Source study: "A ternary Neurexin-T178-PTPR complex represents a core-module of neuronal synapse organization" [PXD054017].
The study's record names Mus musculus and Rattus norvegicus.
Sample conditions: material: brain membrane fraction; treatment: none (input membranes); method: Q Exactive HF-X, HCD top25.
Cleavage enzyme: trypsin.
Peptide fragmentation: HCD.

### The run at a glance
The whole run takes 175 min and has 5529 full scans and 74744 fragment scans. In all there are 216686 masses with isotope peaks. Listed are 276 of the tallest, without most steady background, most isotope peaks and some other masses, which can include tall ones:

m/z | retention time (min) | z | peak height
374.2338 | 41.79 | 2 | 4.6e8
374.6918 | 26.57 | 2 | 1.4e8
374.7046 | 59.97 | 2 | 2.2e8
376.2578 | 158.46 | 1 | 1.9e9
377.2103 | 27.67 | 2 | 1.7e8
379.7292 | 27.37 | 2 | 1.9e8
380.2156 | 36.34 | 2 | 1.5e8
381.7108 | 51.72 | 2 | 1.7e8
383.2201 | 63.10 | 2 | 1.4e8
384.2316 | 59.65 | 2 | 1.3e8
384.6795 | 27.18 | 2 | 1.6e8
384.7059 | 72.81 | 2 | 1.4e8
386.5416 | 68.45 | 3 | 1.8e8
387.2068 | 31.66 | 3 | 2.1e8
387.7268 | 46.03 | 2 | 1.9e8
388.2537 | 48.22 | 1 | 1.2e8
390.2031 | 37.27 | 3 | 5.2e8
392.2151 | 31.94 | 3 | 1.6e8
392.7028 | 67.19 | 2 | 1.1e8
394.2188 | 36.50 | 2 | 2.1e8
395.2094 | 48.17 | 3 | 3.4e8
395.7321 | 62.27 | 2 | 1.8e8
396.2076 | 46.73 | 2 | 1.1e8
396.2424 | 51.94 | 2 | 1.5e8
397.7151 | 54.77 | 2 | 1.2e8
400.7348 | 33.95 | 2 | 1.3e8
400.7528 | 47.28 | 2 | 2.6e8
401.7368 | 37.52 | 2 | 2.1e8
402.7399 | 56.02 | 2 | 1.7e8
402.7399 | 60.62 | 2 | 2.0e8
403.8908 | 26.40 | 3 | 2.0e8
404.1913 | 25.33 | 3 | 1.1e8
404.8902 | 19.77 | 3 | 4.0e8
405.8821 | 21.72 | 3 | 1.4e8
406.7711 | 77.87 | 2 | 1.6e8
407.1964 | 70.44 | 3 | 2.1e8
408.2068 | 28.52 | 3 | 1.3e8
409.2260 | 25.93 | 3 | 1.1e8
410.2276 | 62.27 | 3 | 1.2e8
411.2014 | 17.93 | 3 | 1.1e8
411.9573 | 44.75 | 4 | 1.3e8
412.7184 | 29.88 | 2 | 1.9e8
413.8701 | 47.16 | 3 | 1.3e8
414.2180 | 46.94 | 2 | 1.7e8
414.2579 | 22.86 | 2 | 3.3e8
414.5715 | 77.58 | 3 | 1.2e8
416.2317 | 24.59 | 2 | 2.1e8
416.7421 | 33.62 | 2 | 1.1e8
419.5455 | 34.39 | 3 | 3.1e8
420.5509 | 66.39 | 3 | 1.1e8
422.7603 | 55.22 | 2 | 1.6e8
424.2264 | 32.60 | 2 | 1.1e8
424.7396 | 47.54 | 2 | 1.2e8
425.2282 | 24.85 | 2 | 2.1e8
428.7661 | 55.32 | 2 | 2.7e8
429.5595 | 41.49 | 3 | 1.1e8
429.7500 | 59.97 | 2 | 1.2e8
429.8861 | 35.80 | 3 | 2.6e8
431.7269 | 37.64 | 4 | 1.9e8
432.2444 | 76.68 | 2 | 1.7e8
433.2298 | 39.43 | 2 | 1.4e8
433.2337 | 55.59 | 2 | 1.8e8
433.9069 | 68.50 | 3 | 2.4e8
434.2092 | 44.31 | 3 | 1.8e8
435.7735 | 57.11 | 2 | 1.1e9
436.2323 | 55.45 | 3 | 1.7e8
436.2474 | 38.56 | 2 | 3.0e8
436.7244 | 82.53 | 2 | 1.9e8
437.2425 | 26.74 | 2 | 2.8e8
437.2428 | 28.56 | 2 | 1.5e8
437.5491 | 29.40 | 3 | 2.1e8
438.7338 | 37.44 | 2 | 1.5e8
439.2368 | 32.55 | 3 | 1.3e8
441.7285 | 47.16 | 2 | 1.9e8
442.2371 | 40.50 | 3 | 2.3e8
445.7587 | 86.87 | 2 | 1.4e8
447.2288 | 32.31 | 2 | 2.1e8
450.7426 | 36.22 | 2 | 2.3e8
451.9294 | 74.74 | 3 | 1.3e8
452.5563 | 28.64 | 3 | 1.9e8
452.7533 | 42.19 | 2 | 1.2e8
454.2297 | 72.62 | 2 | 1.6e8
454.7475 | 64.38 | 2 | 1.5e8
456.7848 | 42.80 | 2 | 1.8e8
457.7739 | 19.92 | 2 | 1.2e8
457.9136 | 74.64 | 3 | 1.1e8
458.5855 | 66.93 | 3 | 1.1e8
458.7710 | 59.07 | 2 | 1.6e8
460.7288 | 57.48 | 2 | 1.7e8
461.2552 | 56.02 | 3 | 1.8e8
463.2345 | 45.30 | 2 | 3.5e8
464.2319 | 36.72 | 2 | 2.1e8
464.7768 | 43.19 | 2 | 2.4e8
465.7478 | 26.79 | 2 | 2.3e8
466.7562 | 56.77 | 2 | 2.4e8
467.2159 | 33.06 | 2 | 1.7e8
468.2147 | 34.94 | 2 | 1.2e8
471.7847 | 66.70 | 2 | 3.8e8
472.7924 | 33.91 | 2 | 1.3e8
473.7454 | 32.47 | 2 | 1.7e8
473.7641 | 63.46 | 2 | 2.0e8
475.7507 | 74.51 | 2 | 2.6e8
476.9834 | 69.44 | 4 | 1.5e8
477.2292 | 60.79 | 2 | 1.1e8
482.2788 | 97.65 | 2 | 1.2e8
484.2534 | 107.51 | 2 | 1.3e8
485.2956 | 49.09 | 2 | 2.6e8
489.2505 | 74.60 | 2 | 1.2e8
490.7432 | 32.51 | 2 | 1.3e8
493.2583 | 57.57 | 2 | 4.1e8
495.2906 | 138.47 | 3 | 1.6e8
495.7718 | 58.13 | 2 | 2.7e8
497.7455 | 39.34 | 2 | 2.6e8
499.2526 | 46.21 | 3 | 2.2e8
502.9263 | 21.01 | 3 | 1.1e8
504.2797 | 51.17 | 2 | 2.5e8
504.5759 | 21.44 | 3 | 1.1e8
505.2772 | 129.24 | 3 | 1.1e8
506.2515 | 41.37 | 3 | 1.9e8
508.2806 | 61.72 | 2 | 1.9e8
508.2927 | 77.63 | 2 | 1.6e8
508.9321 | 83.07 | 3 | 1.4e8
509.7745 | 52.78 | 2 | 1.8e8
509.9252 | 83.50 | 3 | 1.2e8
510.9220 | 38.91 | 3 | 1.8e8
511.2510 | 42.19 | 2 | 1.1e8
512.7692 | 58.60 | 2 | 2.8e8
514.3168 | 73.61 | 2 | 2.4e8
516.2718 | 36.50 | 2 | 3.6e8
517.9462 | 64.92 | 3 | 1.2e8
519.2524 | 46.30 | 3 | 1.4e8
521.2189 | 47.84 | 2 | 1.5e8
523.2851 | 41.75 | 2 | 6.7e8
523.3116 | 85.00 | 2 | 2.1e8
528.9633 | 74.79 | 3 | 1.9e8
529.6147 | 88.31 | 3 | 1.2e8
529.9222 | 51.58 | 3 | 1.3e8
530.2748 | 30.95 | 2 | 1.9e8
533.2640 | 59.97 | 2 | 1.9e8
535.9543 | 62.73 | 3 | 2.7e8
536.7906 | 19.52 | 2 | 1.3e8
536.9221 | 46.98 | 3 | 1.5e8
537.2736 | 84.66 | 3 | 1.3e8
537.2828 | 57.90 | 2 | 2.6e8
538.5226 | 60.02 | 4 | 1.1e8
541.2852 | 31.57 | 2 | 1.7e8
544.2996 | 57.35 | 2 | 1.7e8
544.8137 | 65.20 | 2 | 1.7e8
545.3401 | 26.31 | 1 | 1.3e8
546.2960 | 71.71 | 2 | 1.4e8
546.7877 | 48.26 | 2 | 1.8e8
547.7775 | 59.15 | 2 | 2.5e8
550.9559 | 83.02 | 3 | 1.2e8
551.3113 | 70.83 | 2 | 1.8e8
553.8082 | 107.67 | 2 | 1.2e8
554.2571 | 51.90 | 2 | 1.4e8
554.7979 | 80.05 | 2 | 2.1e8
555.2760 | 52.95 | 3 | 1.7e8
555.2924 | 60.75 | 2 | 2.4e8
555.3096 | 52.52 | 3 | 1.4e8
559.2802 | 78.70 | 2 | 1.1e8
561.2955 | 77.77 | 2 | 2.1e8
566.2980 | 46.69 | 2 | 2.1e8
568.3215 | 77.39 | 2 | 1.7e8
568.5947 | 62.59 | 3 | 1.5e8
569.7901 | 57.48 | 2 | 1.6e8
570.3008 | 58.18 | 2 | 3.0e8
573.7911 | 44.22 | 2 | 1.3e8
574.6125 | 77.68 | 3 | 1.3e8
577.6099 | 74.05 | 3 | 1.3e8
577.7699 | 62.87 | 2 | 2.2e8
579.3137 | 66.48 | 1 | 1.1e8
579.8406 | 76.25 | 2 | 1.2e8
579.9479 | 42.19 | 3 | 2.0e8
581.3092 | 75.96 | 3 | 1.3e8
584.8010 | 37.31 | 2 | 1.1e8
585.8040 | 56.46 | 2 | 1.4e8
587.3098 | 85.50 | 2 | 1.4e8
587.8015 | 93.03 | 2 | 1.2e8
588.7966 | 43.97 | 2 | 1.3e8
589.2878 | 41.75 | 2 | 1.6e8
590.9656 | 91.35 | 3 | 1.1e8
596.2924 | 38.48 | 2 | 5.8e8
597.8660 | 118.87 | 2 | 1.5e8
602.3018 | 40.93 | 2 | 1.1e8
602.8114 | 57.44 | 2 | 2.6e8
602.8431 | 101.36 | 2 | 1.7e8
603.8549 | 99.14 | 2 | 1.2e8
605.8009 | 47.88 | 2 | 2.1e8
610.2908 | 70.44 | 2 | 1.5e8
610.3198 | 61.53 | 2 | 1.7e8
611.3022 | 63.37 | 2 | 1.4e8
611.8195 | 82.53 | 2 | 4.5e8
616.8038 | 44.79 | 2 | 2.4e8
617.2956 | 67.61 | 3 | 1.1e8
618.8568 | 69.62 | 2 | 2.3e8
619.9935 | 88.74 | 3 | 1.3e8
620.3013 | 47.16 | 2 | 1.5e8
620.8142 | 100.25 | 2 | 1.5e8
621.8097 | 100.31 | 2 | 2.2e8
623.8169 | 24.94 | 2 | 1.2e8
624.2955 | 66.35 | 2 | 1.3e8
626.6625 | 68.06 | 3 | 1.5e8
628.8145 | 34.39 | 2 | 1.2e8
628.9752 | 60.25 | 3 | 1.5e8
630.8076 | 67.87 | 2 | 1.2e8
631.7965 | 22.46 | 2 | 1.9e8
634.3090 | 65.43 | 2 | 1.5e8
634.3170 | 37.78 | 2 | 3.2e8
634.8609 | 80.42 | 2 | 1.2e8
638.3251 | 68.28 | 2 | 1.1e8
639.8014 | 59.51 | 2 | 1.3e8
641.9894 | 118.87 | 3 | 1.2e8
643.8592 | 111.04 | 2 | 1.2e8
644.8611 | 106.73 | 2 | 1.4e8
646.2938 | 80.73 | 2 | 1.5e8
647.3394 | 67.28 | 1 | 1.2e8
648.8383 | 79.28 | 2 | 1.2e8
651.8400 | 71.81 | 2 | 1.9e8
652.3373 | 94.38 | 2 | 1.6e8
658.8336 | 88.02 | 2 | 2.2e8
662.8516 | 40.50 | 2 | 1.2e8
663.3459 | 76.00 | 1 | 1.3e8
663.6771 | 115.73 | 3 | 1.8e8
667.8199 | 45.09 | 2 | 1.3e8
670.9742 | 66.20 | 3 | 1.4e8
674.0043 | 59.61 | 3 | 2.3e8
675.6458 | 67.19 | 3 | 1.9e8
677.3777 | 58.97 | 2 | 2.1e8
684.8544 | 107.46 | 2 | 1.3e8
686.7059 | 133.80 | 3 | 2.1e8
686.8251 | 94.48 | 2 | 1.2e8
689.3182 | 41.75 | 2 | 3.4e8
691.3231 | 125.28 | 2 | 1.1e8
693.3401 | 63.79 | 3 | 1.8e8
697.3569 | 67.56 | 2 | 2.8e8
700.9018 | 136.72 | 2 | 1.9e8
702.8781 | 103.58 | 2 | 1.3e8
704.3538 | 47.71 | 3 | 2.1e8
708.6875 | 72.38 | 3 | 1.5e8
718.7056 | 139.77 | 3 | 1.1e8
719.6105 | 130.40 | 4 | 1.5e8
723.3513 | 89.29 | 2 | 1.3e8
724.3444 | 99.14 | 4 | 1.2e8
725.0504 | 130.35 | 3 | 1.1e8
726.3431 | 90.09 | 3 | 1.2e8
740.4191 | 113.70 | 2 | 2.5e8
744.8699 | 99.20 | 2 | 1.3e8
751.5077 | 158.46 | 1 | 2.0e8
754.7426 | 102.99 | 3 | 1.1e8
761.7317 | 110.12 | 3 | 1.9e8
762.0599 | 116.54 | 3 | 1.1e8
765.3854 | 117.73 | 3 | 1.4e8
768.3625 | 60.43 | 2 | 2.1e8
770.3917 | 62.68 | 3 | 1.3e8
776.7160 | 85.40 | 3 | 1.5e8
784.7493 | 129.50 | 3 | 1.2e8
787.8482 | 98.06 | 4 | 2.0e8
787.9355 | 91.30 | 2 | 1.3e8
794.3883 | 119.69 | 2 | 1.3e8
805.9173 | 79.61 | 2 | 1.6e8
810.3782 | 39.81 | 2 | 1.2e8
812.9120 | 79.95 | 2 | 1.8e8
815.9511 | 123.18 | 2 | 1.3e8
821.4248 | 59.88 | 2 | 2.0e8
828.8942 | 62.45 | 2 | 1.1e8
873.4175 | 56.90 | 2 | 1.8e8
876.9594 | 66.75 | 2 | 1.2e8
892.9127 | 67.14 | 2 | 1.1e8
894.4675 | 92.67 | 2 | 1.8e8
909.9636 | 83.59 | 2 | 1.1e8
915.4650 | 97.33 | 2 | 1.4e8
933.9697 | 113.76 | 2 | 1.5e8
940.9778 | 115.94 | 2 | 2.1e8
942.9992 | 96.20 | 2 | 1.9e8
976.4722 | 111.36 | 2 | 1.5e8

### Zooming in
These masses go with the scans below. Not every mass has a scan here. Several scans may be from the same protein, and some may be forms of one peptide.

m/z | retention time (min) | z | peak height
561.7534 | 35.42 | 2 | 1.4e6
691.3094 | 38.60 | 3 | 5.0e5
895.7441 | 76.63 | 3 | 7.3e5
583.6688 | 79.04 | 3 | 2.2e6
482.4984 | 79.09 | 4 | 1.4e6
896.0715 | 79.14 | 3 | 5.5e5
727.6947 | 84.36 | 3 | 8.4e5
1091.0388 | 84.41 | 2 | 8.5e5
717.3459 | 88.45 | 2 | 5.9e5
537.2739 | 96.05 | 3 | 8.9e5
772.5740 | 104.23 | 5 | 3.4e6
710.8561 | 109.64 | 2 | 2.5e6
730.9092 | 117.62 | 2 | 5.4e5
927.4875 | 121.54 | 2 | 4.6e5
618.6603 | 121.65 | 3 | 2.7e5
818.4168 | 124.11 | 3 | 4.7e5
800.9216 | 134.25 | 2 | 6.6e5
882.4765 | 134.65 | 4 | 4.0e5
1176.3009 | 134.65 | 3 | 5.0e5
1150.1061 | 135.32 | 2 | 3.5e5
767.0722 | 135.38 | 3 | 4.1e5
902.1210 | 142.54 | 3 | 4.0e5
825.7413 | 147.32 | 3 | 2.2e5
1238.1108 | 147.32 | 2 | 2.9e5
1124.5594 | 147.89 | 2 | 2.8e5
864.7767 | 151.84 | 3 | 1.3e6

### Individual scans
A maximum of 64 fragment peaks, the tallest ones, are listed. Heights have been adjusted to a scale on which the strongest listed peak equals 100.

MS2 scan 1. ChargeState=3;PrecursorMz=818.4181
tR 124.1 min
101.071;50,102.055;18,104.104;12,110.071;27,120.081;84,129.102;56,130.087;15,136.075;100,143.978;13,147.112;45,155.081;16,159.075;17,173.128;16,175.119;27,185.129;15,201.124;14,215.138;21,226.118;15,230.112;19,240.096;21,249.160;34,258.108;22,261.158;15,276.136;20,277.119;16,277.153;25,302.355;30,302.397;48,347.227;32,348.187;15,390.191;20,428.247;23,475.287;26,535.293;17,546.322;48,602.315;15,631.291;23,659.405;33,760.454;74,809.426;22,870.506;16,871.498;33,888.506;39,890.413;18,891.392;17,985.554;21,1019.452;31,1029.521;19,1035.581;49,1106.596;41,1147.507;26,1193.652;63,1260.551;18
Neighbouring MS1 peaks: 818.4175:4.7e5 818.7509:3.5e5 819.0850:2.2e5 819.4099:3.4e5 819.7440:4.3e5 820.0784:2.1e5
Identified fragments:
147.11 → y1
347.23 → y3
475.29 → y4
546.32 → y5
659.41 → y6
760.45 → y7
888.51 → y8
1035.58 → y9
1106.60 → y10
1193.65 → y11
428.25 → b4
602.32 → b6
890.41 → b8
1019.45 → b9
1147.51 → b10
129.10 → y1-H2O
130.09 → y1-NH3
870.51 → y8-H2O
871.50 → y8-NH3
226.12 → b2-H2O
159.08 → internal-SA
173.13 → internal-LS-CO
185.13 → internal-AL
201.12 → internal-LS
215.14 → internal-TL
230.11 → internal-QT
240.10 → internal-QE-H2O
258.11 → internal-QE
276.14 → internal-FQ
101.07 → Imm-Q
102.06 → Imm-E
120.08 → Imm-F
Proposed peptide: KDALSSC[Carbamidomethyl]QEQLSAFQTLAQSLK
How sure: very strong
Protein: Dystonin (Dst, Q91ZU6)

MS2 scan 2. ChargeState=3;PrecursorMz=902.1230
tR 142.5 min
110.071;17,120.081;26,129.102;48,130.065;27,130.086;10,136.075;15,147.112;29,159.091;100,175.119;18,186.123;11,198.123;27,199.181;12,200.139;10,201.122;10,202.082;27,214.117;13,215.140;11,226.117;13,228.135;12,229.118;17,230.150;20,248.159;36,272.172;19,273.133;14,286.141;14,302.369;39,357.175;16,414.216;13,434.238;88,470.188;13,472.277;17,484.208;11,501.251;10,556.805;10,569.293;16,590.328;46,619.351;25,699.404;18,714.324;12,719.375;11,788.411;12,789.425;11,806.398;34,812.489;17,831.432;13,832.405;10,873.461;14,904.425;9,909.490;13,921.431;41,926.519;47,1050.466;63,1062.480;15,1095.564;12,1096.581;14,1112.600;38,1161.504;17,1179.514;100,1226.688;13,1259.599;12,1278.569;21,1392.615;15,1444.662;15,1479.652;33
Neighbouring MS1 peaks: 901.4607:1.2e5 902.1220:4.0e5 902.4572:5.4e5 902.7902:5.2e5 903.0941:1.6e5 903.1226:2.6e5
Identified fragments:
147.11 → y1
248.16 → y2
434.24 → y3
590.33 → y5
719.38 → y6
806.40 → y7
921.43 → y8
1050.47 → y9
1179.51 → y10
1278.57 → y11
1392.62 → y12
1479.65 → y13
230.15 → b2
472.28 → b4
699.40 → b6
812.49 → b7
926.52 → b8
1112.60 → b9
556.81 → b9++
129.10 → y1-H2O
130.09 → y1-NH3
1161.50 → y10-H2O
569.29 → b5-NH3
909.49 → b8-NH3
1095.56 → b9-NH3
186.12 → internal-NV-CO
200.14 → internal-NL-CO
201.12 → internal-LS
202.08 → internal-SN
214.12 → internal-NV
228.14 → internal-NL
229.12 → internal-VE
286.14 → internal-EGV
357.18 → internal-IEN
414.22 → internal-LNW
501.25 → internal-NWLS
159.09 → Imm-W
1096.58 → b9-NH3 iso1
Proposed peptide: TKIENLLNWLSNVEEDSEGVWTK
How sure: very strong
Protein: Dystonin (Dst, Q91ZU6)

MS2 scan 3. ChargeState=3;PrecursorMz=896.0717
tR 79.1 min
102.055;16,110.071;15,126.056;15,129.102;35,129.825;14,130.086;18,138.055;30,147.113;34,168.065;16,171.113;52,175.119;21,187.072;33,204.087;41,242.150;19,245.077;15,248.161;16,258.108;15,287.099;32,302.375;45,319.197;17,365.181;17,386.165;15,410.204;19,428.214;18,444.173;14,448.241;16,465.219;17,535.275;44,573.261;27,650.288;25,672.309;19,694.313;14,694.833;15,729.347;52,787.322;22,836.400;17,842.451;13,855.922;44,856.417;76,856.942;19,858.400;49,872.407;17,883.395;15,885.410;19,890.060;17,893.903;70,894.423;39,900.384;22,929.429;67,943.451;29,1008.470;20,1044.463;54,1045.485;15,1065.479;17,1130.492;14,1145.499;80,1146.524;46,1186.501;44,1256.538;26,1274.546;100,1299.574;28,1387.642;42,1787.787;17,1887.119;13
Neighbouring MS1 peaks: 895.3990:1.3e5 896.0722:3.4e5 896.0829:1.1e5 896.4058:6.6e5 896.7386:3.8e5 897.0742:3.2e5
Identified fragments:
147.11 → y1
248.16 → y2
319.20 → y3
448.24 → y4
535.28 → y5
729.35 → y7
365.18 → y7++
858.40 → y8
929.43 → y9
465.22 → y9++
1044.46 → y10
1145.50 → y11
573.26 → y11++
1274.55 → y12
1387.64 → y13
694.31 → y13++
836.40 → y16++
893.90 → y17++
943.45 → y18++
1065.48 → y20++
171.11 → b2
242.15 → b3
428.21 → b5
900.38 → b9
1186.50 → b12
1299.57 → b13
129.10 → y1-H2O
130.09 → y1-NH3
1256.54 → y12-H2O
885.41 → y17-NH3++
410.20 → b5-H2O
872.41 → a9
890.06 → precursor-H2O+++
187.07 → internal-GE
245.08 → internal-ED
258.11 → internal-AGE
287.10 → internal-N[Deamidated]GN
386.17 → internal-VN[Deamidated]GN
102.06 → Imm-E
110.07 → Imm-H
Proposed peptide: LGAGEEDEVN[Deamidated]GNLLETDAEGHSEATK
How sure: strong
Protein: Dystonin (Dst, Q91ZU6)

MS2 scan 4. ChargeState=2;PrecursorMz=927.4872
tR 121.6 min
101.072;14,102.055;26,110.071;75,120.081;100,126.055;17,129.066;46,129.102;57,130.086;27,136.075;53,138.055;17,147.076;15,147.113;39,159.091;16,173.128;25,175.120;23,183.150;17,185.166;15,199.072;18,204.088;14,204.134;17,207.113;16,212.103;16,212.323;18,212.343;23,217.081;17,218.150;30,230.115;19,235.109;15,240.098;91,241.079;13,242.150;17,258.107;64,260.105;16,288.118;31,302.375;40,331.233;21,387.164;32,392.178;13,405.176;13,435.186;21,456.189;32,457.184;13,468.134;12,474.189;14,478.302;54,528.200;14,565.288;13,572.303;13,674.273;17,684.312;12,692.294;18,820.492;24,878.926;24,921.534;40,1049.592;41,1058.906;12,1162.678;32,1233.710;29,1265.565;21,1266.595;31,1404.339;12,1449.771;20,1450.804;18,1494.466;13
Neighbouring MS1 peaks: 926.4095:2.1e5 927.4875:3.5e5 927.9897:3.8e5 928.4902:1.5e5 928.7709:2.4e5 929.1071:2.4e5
Identified fragments:
147.11 → y1
218.15 → y2
331.23 → y3
478.30 → y4
820.49 → y7
921.53 → y8
1049.59 → y9
1162.68 → y10
1233.71 → y11
1449.77 → y13
258.11 → b2
405.18 → b3
692.29 → b6
129.10 → y1-H2O
130.09 → y1-NH3
240.10 → b2-H2O
241.08 → b2-NH3
387.16 → b3-H2O
474.19 → b4-H2O
674.27 → b6-H2O
102.06 → a1
230.12 → a2
199.07 → internal-SE-H2O
207.11 → internal-FS-CO
217.08 → internal-SE
235.11 → internal-FS
242.15 → internal-LQ
288.12 → internal-SEA
435.19 → internal-FSEA
101.07 → Imm-Q
120.08 → Imm-F
Proposed peptide: EQFSEALQTTQIFLAK
How sure: very strong
Protein: Dystonin (Dst, Q91ZU6)

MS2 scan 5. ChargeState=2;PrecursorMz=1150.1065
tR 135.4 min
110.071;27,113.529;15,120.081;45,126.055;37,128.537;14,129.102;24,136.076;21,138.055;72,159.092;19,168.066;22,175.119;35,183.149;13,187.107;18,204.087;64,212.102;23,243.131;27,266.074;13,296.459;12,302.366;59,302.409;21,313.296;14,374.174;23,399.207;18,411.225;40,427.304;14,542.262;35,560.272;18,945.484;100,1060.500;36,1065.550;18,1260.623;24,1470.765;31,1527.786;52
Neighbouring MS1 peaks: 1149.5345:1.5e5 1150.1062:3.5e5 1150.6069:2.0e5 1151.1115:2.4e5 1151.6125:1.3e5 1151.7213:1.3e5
Identified fragments:
945.48 → y8
1060.50 → y9
1260.62 → y11
1470.77 → y13
1527.79 → y14
243.13 → b2
374.17 → b3
560.27 → b5
129.10 → y1-H2O
542.26 → b5-H2O
Proposed peptide: ELMVSVLGPLSIDPNMLNTQK
How sure: strong
Protein: Dystonin (Dst, Q91ZU6)

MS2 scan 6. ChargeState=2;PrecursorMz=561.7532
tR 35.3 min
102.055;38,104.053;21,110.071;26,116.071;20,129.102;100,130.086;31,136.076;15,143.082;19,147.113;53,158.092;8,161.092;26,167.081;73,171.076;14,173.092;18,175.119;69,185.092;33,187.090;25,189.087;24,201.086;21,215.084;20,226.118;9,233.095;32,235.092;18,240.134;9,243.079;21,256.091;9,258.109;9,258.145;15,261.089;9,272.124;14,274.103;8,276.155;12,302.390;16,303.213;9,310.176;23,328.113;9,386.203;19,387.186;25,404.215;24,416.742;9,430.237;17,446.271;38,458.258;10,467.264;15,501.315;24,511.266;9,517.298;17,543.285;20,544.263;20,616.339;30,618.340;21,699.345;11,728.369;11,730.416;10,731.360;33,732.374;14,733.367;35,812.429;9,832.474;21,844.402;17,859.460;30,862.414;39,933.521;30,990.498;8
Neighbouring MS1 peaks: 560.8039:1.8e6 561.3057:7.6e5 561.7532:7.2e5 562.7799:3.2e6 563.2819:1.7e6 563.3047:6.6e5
Identified fragments:
147.11 → y1
276.16 → y2
404.22 → y3
517.30 → y4
618.34 → y5
733.37 → y6
862.41 → y7
261.09 → b2
129.10 → y1-H2O
130.09 → y1-NH3
258.15 → y2-H2O
386.20 → y3-H2O
387.19 → y3-NH3
844.40 → y7-H2O
243.08 → b2-H2O
102.06 → a1
233.10 → a2
104.05 → Imm-M
Proposed peptide: EMEDTIQEK
How sure: very strong
Protein: Dystonin (Dst, Q91ZU6)

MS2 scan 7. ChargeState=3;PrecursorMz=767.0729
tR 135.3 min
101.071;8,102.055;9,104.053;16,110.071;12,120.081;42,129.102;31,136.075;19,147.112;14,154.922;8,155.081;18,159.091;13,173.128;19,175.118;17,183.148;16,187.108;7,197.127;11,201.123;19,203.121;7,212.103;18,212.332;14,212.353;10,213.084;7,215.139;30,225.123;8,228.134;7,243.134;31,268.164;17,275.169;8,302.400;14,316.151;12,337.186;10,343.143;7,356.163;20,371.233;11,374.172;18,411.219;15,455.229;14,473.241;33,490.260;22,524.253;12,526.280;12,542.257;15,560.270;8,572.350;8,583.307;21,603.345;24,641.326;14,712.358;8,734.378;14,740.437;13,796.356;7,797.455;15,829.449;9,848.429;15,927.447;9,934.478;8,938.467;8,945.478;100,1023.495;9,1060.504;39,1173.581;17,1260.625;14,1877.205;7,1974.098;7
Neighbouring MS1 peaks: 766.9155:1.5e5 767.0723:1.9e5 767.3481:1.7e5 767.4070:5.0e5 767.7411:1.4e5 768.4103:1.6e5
Same neutral mass as scan 5, at another charge and at about the same time. Shared peaks include scan 5's b2, b3, b5, y8, y9 and y11.
Identified fragments:
147.11 → y1
275.17 → y2
490.26 → y4
603.35 → y5
734.38 → y6
848.43 → y7
945.48 → y8
1060.50 → y9
1173.58 → y10
1260.63 → y11
243.13 → b2
374.17 → b3
473.24 → b4
560.27 → b5
829.45 → b8
129.10 → y1-H2O
927.45 → y8-H2O
225.12 → b2-H2O
356.16 → b3-H2O
455.23 → b4-H2O
542.26 → b5-H2O
641.33 → b6-H2O
102.06 → a1
215.14 → a2
155.08 → internal-GP
173.13 → internal-LS-CO
187.11 → internal-VS
201.12 → internal-LS
212.10 → internal-PN
213.08 → internal-DP
228.13 → internal-LN
268.16 → internal-LGP
316.15 → internal-SID
343.14 → internal-PNM
526.28 → internal-PLSID
101.07 → Imm-Q
104.05 → Imm-M
Proposed peptide: ELMVSVLGPLSIDPNMLNTQK
How sure: very strong
Protein: Dystonin (Dst, Q91ZU6)

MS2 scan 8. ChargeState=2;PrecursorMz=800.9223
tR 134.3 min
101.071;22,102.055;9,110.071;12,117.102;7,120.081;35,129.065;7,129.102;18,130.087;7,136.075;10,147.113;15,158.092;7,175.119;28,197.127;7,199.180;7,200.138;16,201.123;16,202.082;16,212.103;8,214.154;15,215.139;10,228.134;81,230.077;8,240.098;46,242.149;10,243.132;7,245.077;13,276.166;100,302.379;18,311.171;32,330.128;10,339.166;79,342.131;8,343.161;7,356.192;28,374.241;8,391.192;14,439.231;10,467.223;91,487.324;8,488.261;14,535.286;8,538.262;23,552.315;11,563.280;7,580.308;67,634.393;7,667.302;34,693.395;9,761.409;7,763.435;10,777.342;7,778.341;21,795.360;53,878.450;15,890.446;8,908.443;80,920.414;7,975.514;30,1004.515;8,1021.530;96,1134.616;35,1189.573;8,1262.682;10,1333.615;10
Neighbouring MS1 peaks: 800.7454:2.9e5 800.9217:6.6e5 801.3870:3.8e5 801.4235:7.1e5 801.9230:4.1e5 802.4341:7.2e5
Identified fragments:
175.12 → y1
276.17 → y2
391.19 → y3
538.26 → y4
667.30 → y5
795.36 → y6
908.44 → y7
1021.53 → y8
1134.62 → y9
1262.68 → y10
240.10 → b2
339.17 → b3
467.22 → b4
580.31 → b5
693.40 → b6
158.09 → y1-NH3
777.34 → y6-H2O
778.34 → y6-NH3
890.45 → y7-H2O
1004.52 → y8-NH3
563.28 → b5-NH3
212.10 → a2
311.17 → a3
439.23 → a4
552.32 → a5
200.14 → internal-QV-CO
214.15 → internal-QI-CO
228.13 → internal-QV
242.15 → internal-QI
356.19 → internal-QVQ
101.07 → Imm-Q
102.06 → Imm-E
120.08 → Imm-F
Proposed peptide: [Gln->pyro-Glu]-QQVQILLQEFDTR
How sure: very strong
Protein: Dystonin (Dst, Q91ZU6)

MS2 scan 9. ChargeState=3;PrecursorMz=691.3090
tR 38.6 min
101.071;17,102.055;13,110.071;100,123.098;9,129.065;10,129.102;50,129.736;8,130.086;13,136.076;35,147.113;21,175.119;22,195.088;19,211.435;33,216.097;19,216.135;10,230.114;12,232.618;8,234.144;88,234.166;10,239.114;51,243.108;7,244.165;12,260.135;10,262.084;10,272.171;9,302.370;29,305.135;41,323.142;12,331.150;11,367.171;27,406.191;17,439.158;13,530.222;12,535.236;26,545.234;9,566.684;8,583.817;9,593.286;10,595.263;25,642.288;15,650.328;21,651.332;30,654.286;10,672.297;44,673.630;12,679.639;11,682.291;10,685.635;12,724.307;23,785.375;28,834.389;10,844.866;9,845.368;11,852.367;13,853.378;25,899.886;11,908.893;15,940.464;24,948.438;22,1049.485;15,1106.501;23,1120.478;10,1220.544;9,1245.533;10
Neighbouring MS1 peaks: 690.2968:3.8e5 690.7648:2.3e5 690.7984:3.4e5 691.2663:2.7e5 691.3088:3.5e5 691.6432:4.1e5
Identified fragments:
147.11 → y1
234.14 → y2
406.19 → y4
535.24 → y5
672.30 → y6
785.38 → y7
948.44 → y8
1049.49 → y9
1106.50 → y10
1220.54 → y11
853.38 → y15++
239.11 → b2
367.17 → b3
232.62 → b4++
595.26 → b5
724.31 → b6
852.37 → b7
129.10 → y1-H2O
130.09 → y1-NH3
216.14 → y2-H2O
195.09 → y4-NH3++
654.29 → y6-H2O
844.87 → y15-NH3++
908.89 → y16-NH3++
685.64 → precursor-NH3+++
230.11 → internal-TQ
243.11 → internal-QN
439.16 → internal-HEGD
101.07 → Imm-Q
102.06 → Imm-E
110.07 → Imm-H
136.08 → Imm-Y
845.37 → y15-NH3++ iso1
Proposed peptide: HTQPMEQNGTYLHEGDSK
How sure: very strong
Protein: Dystonin (Dst, Q91ZU6)

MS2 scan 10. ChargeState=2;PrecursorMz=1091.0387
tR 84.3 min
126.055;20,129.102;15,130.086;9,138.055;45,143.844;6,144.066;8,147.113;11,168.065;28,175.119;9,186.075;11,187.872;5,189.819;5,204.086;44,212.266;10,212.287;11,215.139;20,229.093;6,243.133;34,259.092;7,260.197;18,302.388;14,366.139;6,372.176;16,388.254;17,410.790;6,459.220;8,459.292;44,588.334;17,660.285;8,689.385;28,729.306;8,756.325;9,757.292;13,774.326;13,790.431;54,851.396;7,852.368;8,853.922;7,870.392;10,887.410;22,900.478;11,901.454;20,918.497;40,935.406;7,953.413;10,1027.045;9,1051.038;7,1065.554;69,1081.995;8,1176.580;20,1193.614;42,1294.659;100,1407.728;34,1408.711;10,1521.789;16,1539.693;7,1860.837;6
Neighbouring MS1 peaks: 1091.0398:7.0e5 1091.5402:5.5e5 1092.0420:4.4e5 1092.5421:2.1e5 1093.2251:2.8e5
Identified fragments:
147.11 → y1
260.20 → y2
388.25 → y3
459.29 → y4
588.33 → y5
689.39 → y6
790.43 → y7
918.50 → y8
1065.55 → y9
1193.61 → y10
1294.66 → y11
1521.79 → y13
243.13 → b2
372.18 → b3
660.29 → b6
774.33 → b7
887.41 → b8
129.10 → y1-H2O
130.09 → y1-NH3
900.48 → y8-H2O
901.45 → y8-NH3
1176.58 → y10-NH3
757.29 → b7-NH3
870.39 → b8-NH3
215.14 → a2
229.09 → internal-NN
259.09 → internal-EE
Proposed peptide: LEESSNNLTQFQTTEAQLK
How sure: very strong
Protein: Dystonin (Dst, Q91ZU6)

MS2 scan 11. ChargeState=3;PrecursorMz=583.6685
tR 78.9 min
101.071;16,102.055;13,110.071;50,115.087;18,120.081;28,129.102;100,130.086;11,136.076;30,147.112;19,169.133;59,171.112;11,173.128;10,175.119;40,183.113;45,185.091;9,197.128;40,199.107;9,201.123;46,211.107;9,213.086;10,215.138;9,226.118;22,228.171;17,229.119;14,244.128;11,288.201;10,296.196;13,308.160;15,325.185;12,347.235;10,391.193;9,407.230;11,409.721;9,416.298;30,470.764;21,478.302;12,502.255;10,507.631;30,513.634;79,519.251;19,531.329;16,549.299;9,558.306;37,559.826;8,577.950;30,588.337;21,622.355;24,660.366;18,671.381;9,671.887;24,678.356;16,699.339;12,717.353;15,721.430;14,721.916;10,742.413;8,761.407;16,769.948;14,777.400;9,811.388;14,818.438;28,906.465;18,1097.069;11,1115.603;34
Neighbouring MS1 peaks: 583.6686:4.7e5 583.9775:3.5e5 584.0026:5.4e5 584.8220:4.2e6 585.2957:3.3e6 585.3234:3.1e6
Identified fragments:
147.11 → y1
416.30 → y3
531.33 → y4
660.37 → y5
761.41 → y6
818.44 → y7
409.72 → y7++
1115.60 → y10
558.31 → y10++
622.36 → y11++
671.89 → y12++
721.43 → y13++
769.95 → y14++
513.63 → y14+++
211.11 → b2
308.16 → b3
407.23 → b4
129.10 → y1-H2O
130.09 → y1-NH3
549.30 → y10-H2O++
183.11 → a2
296.20 → internal-VPV
101.07 → Imm-Q
102.06 → Imm-E
Proposed peptide: [Gln->pyro-Glu]-QVPVVKPSLGTEDLRK
How sure: very strong
Protein: Dystonin (Dst, Q91ZU6)

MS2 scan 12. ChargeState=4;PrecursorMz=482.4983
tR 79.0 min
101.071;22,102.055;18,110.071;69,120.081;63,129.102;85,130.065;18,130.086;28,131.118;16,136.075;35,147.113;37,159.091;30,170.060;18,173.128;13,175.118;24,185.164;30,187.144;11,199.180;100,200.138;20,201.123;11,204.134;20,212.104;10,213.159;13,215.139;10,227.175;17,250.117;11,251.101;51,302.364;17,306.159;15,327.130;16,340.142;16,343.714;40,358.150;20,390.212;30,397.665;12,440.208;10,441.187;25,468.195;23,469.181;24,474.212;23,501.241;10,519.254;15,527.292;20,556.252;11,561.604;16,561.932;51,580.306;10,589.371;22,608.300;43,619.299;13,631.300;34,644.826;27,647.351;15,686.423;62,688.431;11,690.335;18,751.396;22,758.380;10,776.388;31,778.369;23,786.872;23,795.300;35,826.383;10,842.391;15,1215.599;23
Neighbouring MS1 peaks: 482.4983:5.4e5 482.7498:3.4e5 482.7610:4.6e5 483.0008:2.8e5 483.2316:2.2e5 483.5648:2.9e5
Identified fragments:
147.11 → y1
204.13 → y2
390.21 → y3
519.25 → y4
647.35 → y5
776.39 → y6
1215.60 → y10
608.30 → y10++
786.87 → y13++
227.18 → b2
129.10 → y1-H2O
130.09 → y1-NH3
501.24 → y4-H2O
778.37 → y13-NH3++
842.39 → y14-NH3++
199.18 → a2
327.13 → internal-PND
358.15 → internal-GYH
440.21 → internal-PNDI
101.07 → Imm-Q
102.06 → Imm-E
110.07 → Imm-H
136.08 → Imm-Y
159.09 → Imm-W
Proposed peptide: LLQGYHPNDIEKEWGK
How sure: very strong
Protein: Dystonin (Dst, Q91ZU6)

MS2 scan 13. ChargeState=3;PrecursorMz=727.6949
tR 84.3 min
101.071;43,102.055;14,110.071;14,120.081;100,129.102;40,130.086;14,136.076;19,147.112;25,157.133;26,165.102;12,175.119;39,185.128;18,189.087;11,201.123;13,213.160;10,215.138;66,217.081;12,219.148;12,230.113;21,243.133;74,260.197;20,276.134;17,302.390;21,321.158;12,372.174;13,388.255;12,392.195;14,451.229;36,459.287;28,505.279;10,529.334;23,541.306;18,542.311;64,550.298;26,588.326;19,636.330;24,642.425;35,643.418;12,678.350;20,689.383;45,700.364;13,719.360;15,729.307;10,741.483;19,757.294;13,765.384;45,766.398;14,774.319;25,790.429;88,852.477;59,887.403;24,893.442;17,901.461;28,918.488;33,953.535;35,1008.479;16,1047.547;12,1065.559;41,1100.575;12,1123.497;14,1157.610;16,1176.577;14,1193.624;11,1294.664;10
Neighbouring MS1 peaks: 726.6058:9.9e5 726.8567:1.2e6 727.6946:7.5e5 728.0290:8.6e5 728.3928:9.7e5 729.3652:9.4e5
Same neutral mass as scan 10, at another charge and at about the same time. Shared peaks include that scan's y4, y5, y6, y7, y8, y9, y10 and y11.
Identified fragments:
147.11 → y1
260.20 → y2
388.26 → y3
459.29 → y4
588.33 → y5
689.38 → y6
790.43 → y7
918.49 → y8
1065.56 → y9
1193.62 → y10
1294.66 → y11
243.13 → b2
372.17 → b3
774.32 → b7
887.40 → b8
129.10 → y1-H2O
130.09 → y1-NH3
901.46 → y8-NH3
451.23 → y8-NH3++
1047.55 → y9-H2O
1176.58 → y10-NH3
757.29 → b7-NH3
215.14 → a2
189.09 → internal-ES-CO
217.08 → internal-ES
230.11 → internal-TQ
276.13 → internal-QF
101.07 → Imm-Q
102.06 → Imm-E
120.08 → Imm-F
Proposed peptide: LEESSNNLTQFQTTEAQLK
How sure: very strong
Protein: Dystonin (Dst, Q91ZU6)
Probably mixed in: KTSLVIVESTDDQSQVFER, 3+, precursor 727.71. Ions: y1 175.12, b5 529.33, y4 550.30, b6 642.43, y5 678.35, b7 741.48, y6 765.38, y7 893.44, y8 1008.48, y9 1123.50

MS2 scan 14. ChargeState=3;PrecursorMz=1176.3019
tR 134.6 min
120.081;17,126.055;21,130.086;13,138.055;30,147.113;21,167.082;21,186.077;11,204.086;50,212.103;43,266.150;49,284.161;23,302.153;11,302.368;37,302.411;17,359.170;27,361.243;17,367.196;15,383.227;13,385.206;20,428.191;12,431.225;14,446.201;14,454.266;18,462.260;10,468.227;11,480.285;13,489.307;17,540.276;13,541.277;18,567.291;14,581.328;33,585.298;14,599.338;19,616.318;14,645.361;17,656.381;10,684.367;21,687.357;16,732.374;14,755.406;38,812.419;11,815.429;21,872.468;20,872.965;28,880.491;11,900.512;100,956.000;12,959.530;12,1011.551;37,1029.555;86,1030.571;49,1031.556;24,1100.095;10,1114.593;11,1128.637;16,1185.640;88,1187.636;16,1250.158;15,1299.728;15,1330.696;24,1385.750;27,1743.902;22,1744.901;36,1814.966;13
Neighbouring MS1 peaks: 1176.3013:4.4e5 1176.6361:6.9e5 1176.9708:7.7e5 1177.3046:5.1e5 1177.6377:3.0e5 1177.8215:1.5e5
Identified fragments:
147.11 → y1
361.24 → y3
489.31 → y4
900.51 → y8
1128.64 → y10
1185.64 → y11
1385.75 → y13
1743.90 → y16
872.47 → y16++
1814.97 → y17
599.34 → b6
1029.56 → b10
1330.70 → b13
130.09 → y1-NH3
684.37 → y13-H2O++
815.43 → y15-NH3++
480.29 → b5-H2O
581.33 → b6-H2O
1011.55 → b10-H2O
212.10 → internal-PN
266.15 → internal-PSV-H2O
284.16 → internal-PSV
302.15 → internal-PGF
359.17 → internal-PNF
383.23 → internal-PSVV
385.21 → internal-TPSV
431.23 → internal-PVYA
446.20 → internal-PNFS
454.27 → internal-PSVVA
540.28 → internal-PNSLQ
585.30 → internal-PVYAPG
120.08 → Imm-F
872.97 → y16++ iso1
1030.57 → b10 iso1
1744.90 → y16 iso1
Proposed peptide: LTPSVTPVYAPGFPSVVAPNFSLGVEPNSLQTLK
How sure: strong
Protein: Dystonin (Dst, Q91ZU6)

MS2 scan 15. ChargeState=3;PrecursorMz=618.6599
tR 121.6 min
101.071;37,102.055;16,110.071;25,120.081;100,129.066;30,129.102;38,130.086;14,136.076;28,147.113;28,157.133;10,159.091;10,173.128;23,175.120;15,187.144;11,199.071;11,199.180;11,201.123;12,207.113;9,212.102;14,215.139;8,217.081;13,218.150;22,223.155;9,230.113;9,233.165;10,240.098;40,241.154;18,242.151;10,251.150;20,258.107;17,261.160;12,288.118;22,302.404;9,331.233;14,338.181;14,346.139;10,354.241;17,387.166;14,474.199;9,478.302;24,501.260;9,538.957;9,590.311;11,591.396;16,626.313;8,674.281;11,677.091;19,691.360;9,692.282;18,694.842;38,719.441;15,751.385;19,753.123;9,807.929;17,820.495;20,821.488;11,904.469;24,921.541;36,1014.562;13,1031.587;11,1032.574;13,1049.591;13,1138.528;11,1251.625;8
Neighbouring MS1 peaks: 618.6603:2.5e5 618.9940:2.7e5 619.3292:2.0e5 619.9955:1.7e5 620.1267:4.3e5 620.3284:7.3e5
The same neutral mass as scan 4, in a different charge state and at about the same time. The peaks in common include that scan's b6, y1, y2, y3, y4, y7, y8 and y9.
Identified fragments:
147.11 → y1
218.15 → y2
331.23 → y3
478.30 → y4
591.40 → y5
719.44 → y6
820.50 → y7
921.54 → y8
1049.59 → y9
258.11 → b2
692.28 → b6
129.10 → y1-H2O
130.09 → y1-NH3
201.12 → y2-NH3
1031.59 → y9-H2O
1032.57 → y9-NH3
240.10 → b2-H2O
387.17 → b3-H2O
474.20 → b4-H2O
674.28 → b6-H2O
102.06 → a1
230.11 → a2
199.07 → internal-SE-H2O
217.08 → internal-SE
233.17 → internal-IF-CO
242.15 → internal-LQ
261.16 → internal-IF
288.12 → internal-SEA
101.07 → Imm-Q
120.08 → Imm-F
821.49 → y7 iso1
Proposed peptide: EQFSEALQTTQIFLAK
How sure: very strong
Protein: Dystonin (Dst, Q91ZU6)

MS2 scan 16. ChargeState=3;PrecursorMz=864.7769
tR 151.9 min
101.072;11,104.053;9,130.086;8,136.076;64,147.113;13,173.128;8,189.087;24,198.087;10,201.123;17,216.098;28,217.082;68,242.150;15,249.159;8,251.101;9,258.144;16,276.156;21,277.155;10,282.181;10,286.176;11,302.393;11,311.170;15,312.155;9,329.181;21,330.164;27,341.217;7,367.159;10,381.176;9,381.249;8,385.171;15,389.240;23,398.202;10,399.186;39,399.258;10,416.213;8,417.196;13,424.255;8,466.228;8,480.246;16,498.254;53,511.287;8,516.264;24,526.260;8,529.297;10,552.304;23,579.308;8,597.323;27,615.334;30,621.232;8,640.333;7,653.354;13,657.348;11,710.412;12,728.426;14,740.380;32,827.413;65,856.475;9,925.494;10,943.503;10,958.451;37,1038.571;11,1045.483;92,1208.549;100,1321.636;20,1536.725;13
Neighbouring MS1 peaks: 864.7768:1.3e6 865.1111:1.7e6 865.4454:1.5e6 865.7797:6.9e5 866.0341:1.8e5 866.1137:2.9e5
Identified fragments:
147.11 → y1
276.16 → y2
389.24 → y3
552.30 → y4
653.35 → y5
740.38 → y6
827.41 → y7
958.45 → y8
1045.48 → y9
1208.55 → y10
1321.64 → y11
1536.73 → y13
217.08 → b2
330.16 → b3
417.20 → b4
516.26 → b5
615.33 → b6
728.43 → b7
856.48 → b8
943.50 → b9
130.09 → y1-NH3
258.14 → y2-H2O
312.16 → b3-H2O
399.19 → b4-H2O
498.25 → b5-H2O
597.32 → b6-H2O
710.41 → b7-H2O
925.49 → b9-H2O
1038.57 → b10-H2O
189.09 → a2
173.13 → internal-LS-CO
198.09 → internal-QS-H2O
201.12 → internal-LS
216.10 → internal-QS
242.15 → internal-IQ
249.16 → internal-IY-CO
251.10 → internal-YS
277.16 → internal-IY
286.18 → internal-SVV
311.17 → internal-IQS-H2O
329.18 → internal-IQS
341.22 → internal-VIQ
399.26 → internal-LSVV
416.21 → internal-QSLS
101.07 → Imm-Q
104.05 → Imm-M
136.08 → Imm-Y
Proposed peptide: SELSVVIQSLSQIYSMSSTYIEK
How sure: very strong
Protein: Dystonin (Dst, Q91ZU6)

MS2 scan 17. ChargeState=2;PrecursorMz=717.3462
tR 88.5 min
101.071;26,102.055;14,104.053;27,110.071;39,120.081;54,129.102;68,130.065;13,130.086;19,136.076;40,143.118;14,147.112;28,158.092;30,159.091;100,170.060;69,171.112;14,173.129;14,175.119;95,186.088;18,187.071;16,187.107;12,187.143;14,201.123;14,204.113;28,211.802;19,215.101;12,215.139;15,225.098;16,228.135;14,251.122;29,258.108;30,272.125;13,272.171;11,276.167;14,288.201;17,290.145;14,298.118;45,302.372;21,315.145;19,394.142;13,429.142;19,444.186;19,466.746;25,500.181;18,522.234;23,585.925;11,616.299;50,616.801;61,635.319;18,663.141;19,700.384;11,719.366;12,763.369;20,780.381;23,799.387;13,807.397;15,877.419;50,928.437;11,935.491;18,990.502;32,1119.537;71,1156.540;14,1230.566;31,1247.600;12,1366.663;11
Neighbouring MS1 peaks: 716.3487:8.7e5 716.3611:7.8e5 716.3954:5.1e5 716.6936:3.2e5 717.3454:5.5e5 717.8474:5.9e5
Identified fragments:
175.12 → y1
290.15 → y2
522.23 → y4
635.32 → y5
763.37 → y6
877.42 → y7
990.50 → y8
1119.54 → y9
1247.60 → y10
315.15 → b2
444.19 → b3
158.09 → y1-NH3
1230.57 → y10-NH3
298.12 → b2-NH3
101.07 → Imm-Q
102.06 → Imm-E
104.05 → Imm-M
159.09 → Imm-W
Proposed peptide: WQELNQLTMDR
How sure: very strong
Protein: Dystonin (Dst, Q91ZU6)

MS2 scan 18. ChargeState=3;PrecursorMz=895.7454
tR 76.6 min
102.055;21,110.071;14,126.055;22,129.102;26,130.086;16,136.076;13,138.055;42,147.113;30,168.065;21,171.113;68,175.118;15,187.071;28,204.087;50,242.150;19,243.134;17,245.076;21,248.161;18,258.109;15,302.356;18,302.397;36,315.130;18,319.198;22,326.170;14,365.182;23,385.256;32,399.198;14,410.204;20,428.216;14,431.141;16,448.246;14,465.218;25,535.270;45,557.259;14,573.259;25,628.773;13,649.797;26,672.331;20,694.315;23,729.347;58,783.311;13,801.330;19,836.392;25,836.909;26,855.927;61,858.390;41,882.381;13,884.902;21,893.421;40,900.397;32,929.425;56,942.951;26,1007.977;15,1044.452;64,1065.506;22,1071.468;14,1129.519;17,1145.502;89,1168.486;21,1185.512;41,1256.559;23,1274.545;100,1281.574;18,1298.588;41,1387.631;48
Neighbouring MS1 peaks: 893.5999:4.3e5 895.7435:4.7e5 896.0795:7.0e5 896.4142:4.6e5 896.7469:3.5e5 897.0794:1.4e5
Compared with scan 3, the neutral mass is about 0.98 Da lighter. Shared peaks include that scan's y9++, y10, y11, y11++, y12, y13, y13++ and y16++. Shifted by that mass, divided by the ion's charge: that scan's b12 to 1185.51, b13 to 1298.59, y17++ to 893.42, y18++ to 942.95.
Identified fragments:
147.11 → y1
248.16 → y2
319.20 → y3
448.25 → y4
535.27 → y5
672.33 → y6
729.35 → y7
365.18 → y7++
858.39 → y8
929.43 → y9
465.22 → y9++
1044.45 → y10
1145.50 → y11
573.26 → y11++
1274.55 → y12
1387.63 → y13
694.32 → y13++
836.39 → y16++
893.42 → y17++
942.95 → y18++
1129.52 → y21++
171.11 → b2
242.15 → b3
428.22 → b5
557.26 → b6
801.33 → b8
900.40 → b9
1071.47 → b11
1185.51 → b12
1298.59 → b13
129.10 → y1-H2O
130.09 → y1-NH3
1256.56 → y12-H2O
628.77 → y12-H2O++
884.90 → y17-NH3++
410.20 → b5-H2O
783.31 → b8-H2O
882.38 → b9-H2O
1168.49 → b12-NH3
1281.57 → b13-NH3
187.07 → internal-GE
243.13 → internal-LE
245.08 → internal-ED
258.11 → internal-AGE
315.13 → internal-GAGE
399.20 → internal-NGNL
431.14 → internal-GEED
102.06 → Imm-E
110.07 → Imm-H
Proposed peptide: LGAGEEDEVNGNLLETDAEGHSEATK
How sure: very strong
Protein: Dystonin (Dst, Q91ZU6)

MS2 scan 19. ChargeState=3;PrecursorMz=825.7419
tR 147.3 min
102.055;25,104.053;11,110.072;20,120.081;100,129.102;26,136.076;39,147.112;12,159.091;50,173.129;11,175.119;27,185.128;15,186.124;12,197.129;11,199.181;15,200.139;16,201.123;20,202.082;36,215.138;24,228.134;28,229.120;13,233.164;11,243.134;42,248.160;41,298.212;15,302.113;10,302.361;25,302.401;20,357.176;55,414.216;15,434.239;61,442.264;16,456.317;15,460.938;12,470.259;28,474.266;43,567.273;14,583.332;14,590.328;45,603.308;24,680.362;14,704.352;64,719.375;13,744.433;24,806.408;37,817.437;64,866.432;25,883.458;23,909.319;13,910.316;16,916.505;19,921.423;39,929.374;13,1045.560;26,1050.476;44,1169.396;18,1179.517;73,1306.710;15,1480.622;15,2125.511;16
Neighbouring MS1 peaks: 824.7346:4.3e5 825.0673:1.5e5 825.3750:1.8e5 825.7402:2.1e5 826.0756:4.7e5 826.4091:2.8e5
Against scan 2, the neutral mass is about 229.14 Da lighter. Shared peaks include that scan's y2, y3, y5, y6, y7, y8, y9 and y10. Shifted by that mass: scan 2's b4 to 243.13 (b2 here), b6 to 470.26 (b4 here), b7 to 583.33 (b5 here), b9 to 883.46 (b7 here).
Identified fragments:
147.11 → y1
248.16 → y2
434.24 → y3
590.33 → y5
719.38 → y6
806.41 → y7
921.42 → y8
1050.48 → y9
1179.52 → y10
243.13 → b2
357.18 → b3
470.26 → b4
583.33 → b5
883.46 → b7
129.10 → y1-H2O
680.36 → b6-NH3
866.43 → b7-NH3
215.14 → a2
442.26 → a4
173.13 → internal-LS-CO
200.14 → internal-NL-CO
201.12 → internal-LS
202.08 → internal-SN
228.13 → internal-NL
229.12 → internal-VE
414.22 → internal-LNW
102.06 → Imm-E
159.09 → Imm-W
Proposed peptide: IENLLNWLSNVEEDSEGVWTK
How sure: very strong
Protein: Dystonin (Dst, Q91ZU6)

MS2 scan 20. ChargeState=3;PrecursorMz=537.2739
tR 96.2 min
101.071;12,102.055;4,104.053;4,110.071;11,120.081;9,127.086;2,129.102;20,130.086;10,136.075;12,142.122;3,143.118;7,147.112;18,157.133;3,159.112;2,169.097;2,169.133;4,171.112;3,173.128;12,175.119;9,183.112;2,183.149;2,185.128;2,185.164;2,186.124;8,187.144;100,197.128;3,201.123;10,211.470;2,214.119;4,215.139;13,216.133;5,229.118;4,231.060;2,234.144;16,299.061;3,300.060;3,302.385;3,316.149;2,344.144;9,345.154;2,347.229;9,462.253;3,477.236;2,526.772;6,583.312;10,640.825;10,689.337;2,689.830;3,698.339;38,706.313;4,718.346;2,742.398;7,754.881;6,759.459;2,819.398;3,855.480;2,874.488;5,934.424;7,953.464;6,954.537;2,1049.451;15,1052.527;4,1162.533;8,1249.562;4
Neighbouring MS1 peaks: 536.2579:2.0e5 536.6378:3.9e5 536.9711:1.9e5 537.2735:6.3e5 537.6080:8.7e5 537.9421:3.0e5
Identified fragments:
147.11 → y1
234.14 → y2
347.23 → y3
462.25 → y4
953.46 → y8
477.24 → y8++
1052.53 → y9
526.77 → y9++
583.31 → y10++
640.83 → y11++
698.34 → y12++
754.88 → y13++
215.14 → b2
129.10 → y1-H2O
130.09 → y1-NH3
216.13 → y2-H2O
689.34 → y12-H2O++
689.83 → y12-NH3++
197.13 → b2-H2O
187.14 → a2
173.13 → internal-LS-CO
183.11 → internal-LS-H2O
201.12 → internal-LS
229.12 → internal-LD
231.06 → internal-DD
316.15 → internal-DLS
344.14 → internal-LDD
136.08 → Imm-Y
Proposed peptide: TLDDIVGRYDDLSK
How sure: very strong
Protein: Dystonin (Dst, Q91ZU6)
Probably mixed in: NVMPTLVIPAHYVR, 3+, precursor 537.30. Ions: y1 175.12, b2 214.12, b3 345.15, y6 742.40, y7 855.48, y8 954.54

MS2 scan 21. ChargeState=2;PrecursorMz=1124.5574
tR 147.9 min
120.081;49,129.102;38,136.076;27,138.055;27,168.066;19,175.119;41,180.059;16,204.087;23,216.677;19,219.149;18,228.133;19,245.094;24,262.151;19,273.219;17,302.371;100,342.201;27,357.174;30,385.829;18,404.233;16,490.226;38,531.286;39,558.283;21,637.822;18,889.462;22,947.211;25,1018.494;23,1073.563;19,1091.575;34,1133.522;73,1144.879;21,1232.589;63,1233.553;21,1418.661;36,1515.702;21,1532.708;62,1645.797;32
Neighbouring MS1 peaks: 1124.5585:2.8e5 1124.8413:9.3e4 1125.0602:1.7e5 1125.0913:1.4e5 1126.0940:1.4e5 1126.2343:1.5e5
Identified fragments:
175.12 → y1
531.29 → y4
889.46 → y7
1018.49 → y8
1133.52 → y9
1232.59 → y10
1418.66 → y11
1532.71 → y12
1645.80 → y13
490.23 → b4
219.15 → a2
228.13 → internal-VQ
342.20 → internal-DLL
357.17 → internal-QDL
120.08 → Imm-F
Proposed peptide: FVQDLLNWVDEMQVQLDR
How sure: very strong
Protein: Dystonin (Dst, Q91ZU6)

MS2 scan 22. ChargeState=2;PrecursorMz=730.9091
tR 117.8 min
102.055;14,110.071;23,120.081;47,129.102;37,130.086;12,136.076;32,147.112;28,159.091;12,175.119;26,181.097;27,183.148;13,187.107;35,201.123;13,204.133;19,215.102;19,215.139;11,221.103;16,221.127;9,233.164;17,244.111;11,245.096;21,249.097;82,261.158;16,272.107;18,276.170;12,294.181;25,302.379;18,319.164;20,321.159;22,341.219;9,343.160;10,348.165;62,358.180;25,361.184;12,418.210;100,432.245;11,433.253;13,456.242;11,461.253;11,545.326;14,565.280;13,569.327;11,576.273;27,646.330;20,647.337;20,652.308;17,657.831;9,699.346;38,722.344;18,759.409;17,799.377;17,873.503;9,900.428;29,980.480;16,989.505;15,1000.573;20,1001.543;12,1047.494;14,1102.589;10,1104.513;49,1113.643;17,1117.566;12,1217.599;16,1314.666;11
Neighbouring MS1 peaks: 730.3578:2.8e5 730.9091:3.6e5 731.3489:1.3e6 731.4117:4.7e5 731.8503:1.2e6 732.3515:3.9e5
Identified fragments:
147.11 → y1
204.13 → y2
319.16 → y3
432.25 → y4
545.33 → y5
1000.57 → y9
1113.64 → y10
249.10 → b2
348.17 → b3
461.25 → b4
576.27 → b5
129.10 → y1-H2O
130.09 → y1-NH3
187.11 → y2-NH3
221.10 → a2
433.25 → a4
341.22 → internal-VQI
343.16 → internal-DVQ
456.24 → internal-IDVQ
110.07 → Imm-H
Proposed peptide: [Gln->pyro-Glu]-QHVIDVQILIDGK
How sure: weak
Lower-ranked matches: [Gln->pyro-Glu]-QHVIDVQILLDGK, weak
The sequence fits with Ile and with Leu.
Protein: Dystonin (Dst, Q91ZU6)

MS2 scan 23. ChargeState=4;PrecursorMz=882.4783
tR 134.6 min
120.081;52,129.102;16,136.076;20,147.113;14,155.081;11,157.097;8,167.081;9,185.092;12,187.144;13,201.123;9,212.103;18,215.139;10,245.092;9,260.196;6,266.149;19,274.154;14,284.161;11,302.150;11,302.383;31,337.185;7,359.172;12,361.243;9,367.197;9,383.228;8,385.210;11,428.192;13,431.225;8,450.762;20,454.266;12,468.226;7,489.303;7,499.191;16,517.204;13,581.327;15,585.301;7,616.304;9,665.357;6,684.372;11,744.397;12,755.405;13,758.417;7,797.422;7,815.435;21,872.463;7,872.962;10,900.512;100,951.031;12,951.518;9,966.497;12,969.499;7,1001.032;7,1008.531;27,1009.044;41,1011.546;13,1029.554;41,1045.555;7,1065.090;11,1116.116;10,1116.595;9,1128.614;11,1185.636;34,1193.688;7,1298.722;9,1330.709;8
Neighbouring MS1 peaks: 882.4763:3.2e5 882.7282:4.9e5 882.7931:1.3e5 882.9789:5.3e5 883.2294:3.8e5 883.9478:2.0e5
The same neutral mass as scan 14, at another charge and at about the same time. Recurring here: scan 14's b13, y1, y3, y4, y8, y10, y11 and y16++.
Identified fragments:
147.11 → y1
260.20 → y2
361.24 → y3
489.30 → y4
900.51 → y8
450.76 → y8++
1128.61 → y10
1185.64 → y11
1298.72 → y12
872.46 → y16++
215.14 → b2
1029.55 → b10
1330.71 → b13
129.10 → y1-H2O
684.37 → y13-H2O++
758.42 → y14-NH3++
815.44 → y15-NH3++
581.33 → b6-H2O
1011.55 → b10-H2O
187.14 → a2
155.08 → internal-PG
157.10 → internal-GV
167.08 → internal-PS-H2O
185.09 → internal-PS
201.12 → internal-VT
212.10 → internal-PN
266.15 → internal-PSV-H2O
284.16 → internal-PSV
302.15 → internal-PGF
359.17 → internal-PNF
383.23 → internal-PSVV
385.21 → internal-TPSV
431.23 → internal-PVYA
454.27 → internal-PSVVA
585.30 → internal-PVYAPG
616.30 → internal-PNFSLG
120.08 → Imm-F
136.08 → Imm-Y
872.96 → y16++ iso1
Proposed peptide: LTPSVTPVYAPGFPSVVAPNFSLGVEPNSLQTLK
How sure: strong
Protein: Dystonin (Dst, Q91ZU6)

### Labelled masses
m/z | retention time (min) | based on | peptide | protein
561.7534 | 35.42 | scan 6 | EMEDTIQEK | Dst
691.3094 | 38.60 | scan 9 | HTQPMEQNGTYLHEGDSK | Dst
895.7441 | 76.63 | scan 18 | LGAGEEDEVNGNLLETDAEGHSEATK | Dst
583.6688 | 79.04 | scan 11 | [Gln->pyro-Glu]-QVPVVKPSLGTEDLRK | Dst
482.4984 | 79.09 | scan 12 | LLQGYHPNDIEKEWGK | Dst
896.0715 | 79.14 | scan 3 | LGAGEEDEVN[Deamidated]GNLLETDAEGHSEATK | Dst
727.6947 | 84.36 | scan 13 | LEESSNNLTQFQTTEAQLK | Dst
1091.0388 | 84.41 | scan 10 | LEESSNNLTQFQTTEAQLK | Dst
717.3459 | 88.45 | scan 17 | WQELNQLTMDR | Dst
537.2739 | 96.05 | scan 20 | TLDDIVGRYDDLSK | Dst
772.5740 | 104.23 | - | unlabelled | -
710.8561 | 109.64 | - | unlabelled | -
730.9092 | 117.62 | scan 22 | [Gln->pyro-Glu]-QHVIDVQILIDGK (I or L uncertain) | Dst
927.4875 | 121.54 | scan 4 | EQFSEALQTTQIFLAK | Dst
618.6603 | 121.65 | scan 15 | EQFSEALQTTQIFLAK | Dst
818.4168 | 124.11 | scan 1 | KDALSSC[Carbamidomethyl]QEQLSAFQTLAQSLK | Dst
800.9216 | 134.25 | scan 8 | [Gln->pyro-Glu]-QQVQILLQEFDTR | Dst
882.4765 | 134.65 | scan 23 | LTPSVTPVYAPGFPSVVAPNFSLGVEPNSLQTLK | Dst
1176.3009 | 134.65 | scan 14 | LTPSVTPVYAPGFPSVVAPNFSLGVEPNSLQTLK | Dst
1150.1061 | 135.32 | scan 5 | ELMVSVLGPLSIDPNMLNTQK | Dst
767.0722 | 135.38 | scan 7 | ELMVSVLGPLSIDPNMLNTQK | Dst
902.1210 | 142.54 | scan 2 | TKIENLLNWLSNVEEDSEGVWTK | Dst
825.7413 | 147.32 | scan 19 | IENLLNWLSNVEEDSEGVWTK | Dst
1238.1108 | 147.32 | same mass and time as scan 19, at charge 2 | IENLLNWLSNVEEDSEGVWTK | Dst
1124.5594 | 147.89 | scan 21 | FVQDLLNWVDEMQVQLDR | Dst
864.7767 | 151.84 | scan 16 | SELSVVIQSLSQIYSMSSTYIEK | Dst

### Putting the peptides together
- Scans 1, 2, 3, 4, 5, 6, 7, 8, 9, 10, 11, 12, 13, 14, 15, 16, 17, 18, 19, 20, 21, 22 and 23: 18 peptides of Dystonin (Dst, Q91ZU6). These scans cover residues 349-364, 443-455, 547-580, 607-624, 1147-1169, 1485-1500, 3703-3769, 4061-4074, 4286-4316, 4325-4340, 4537-4547, 4551-4569 and 4576-4609 of its 7393 residues.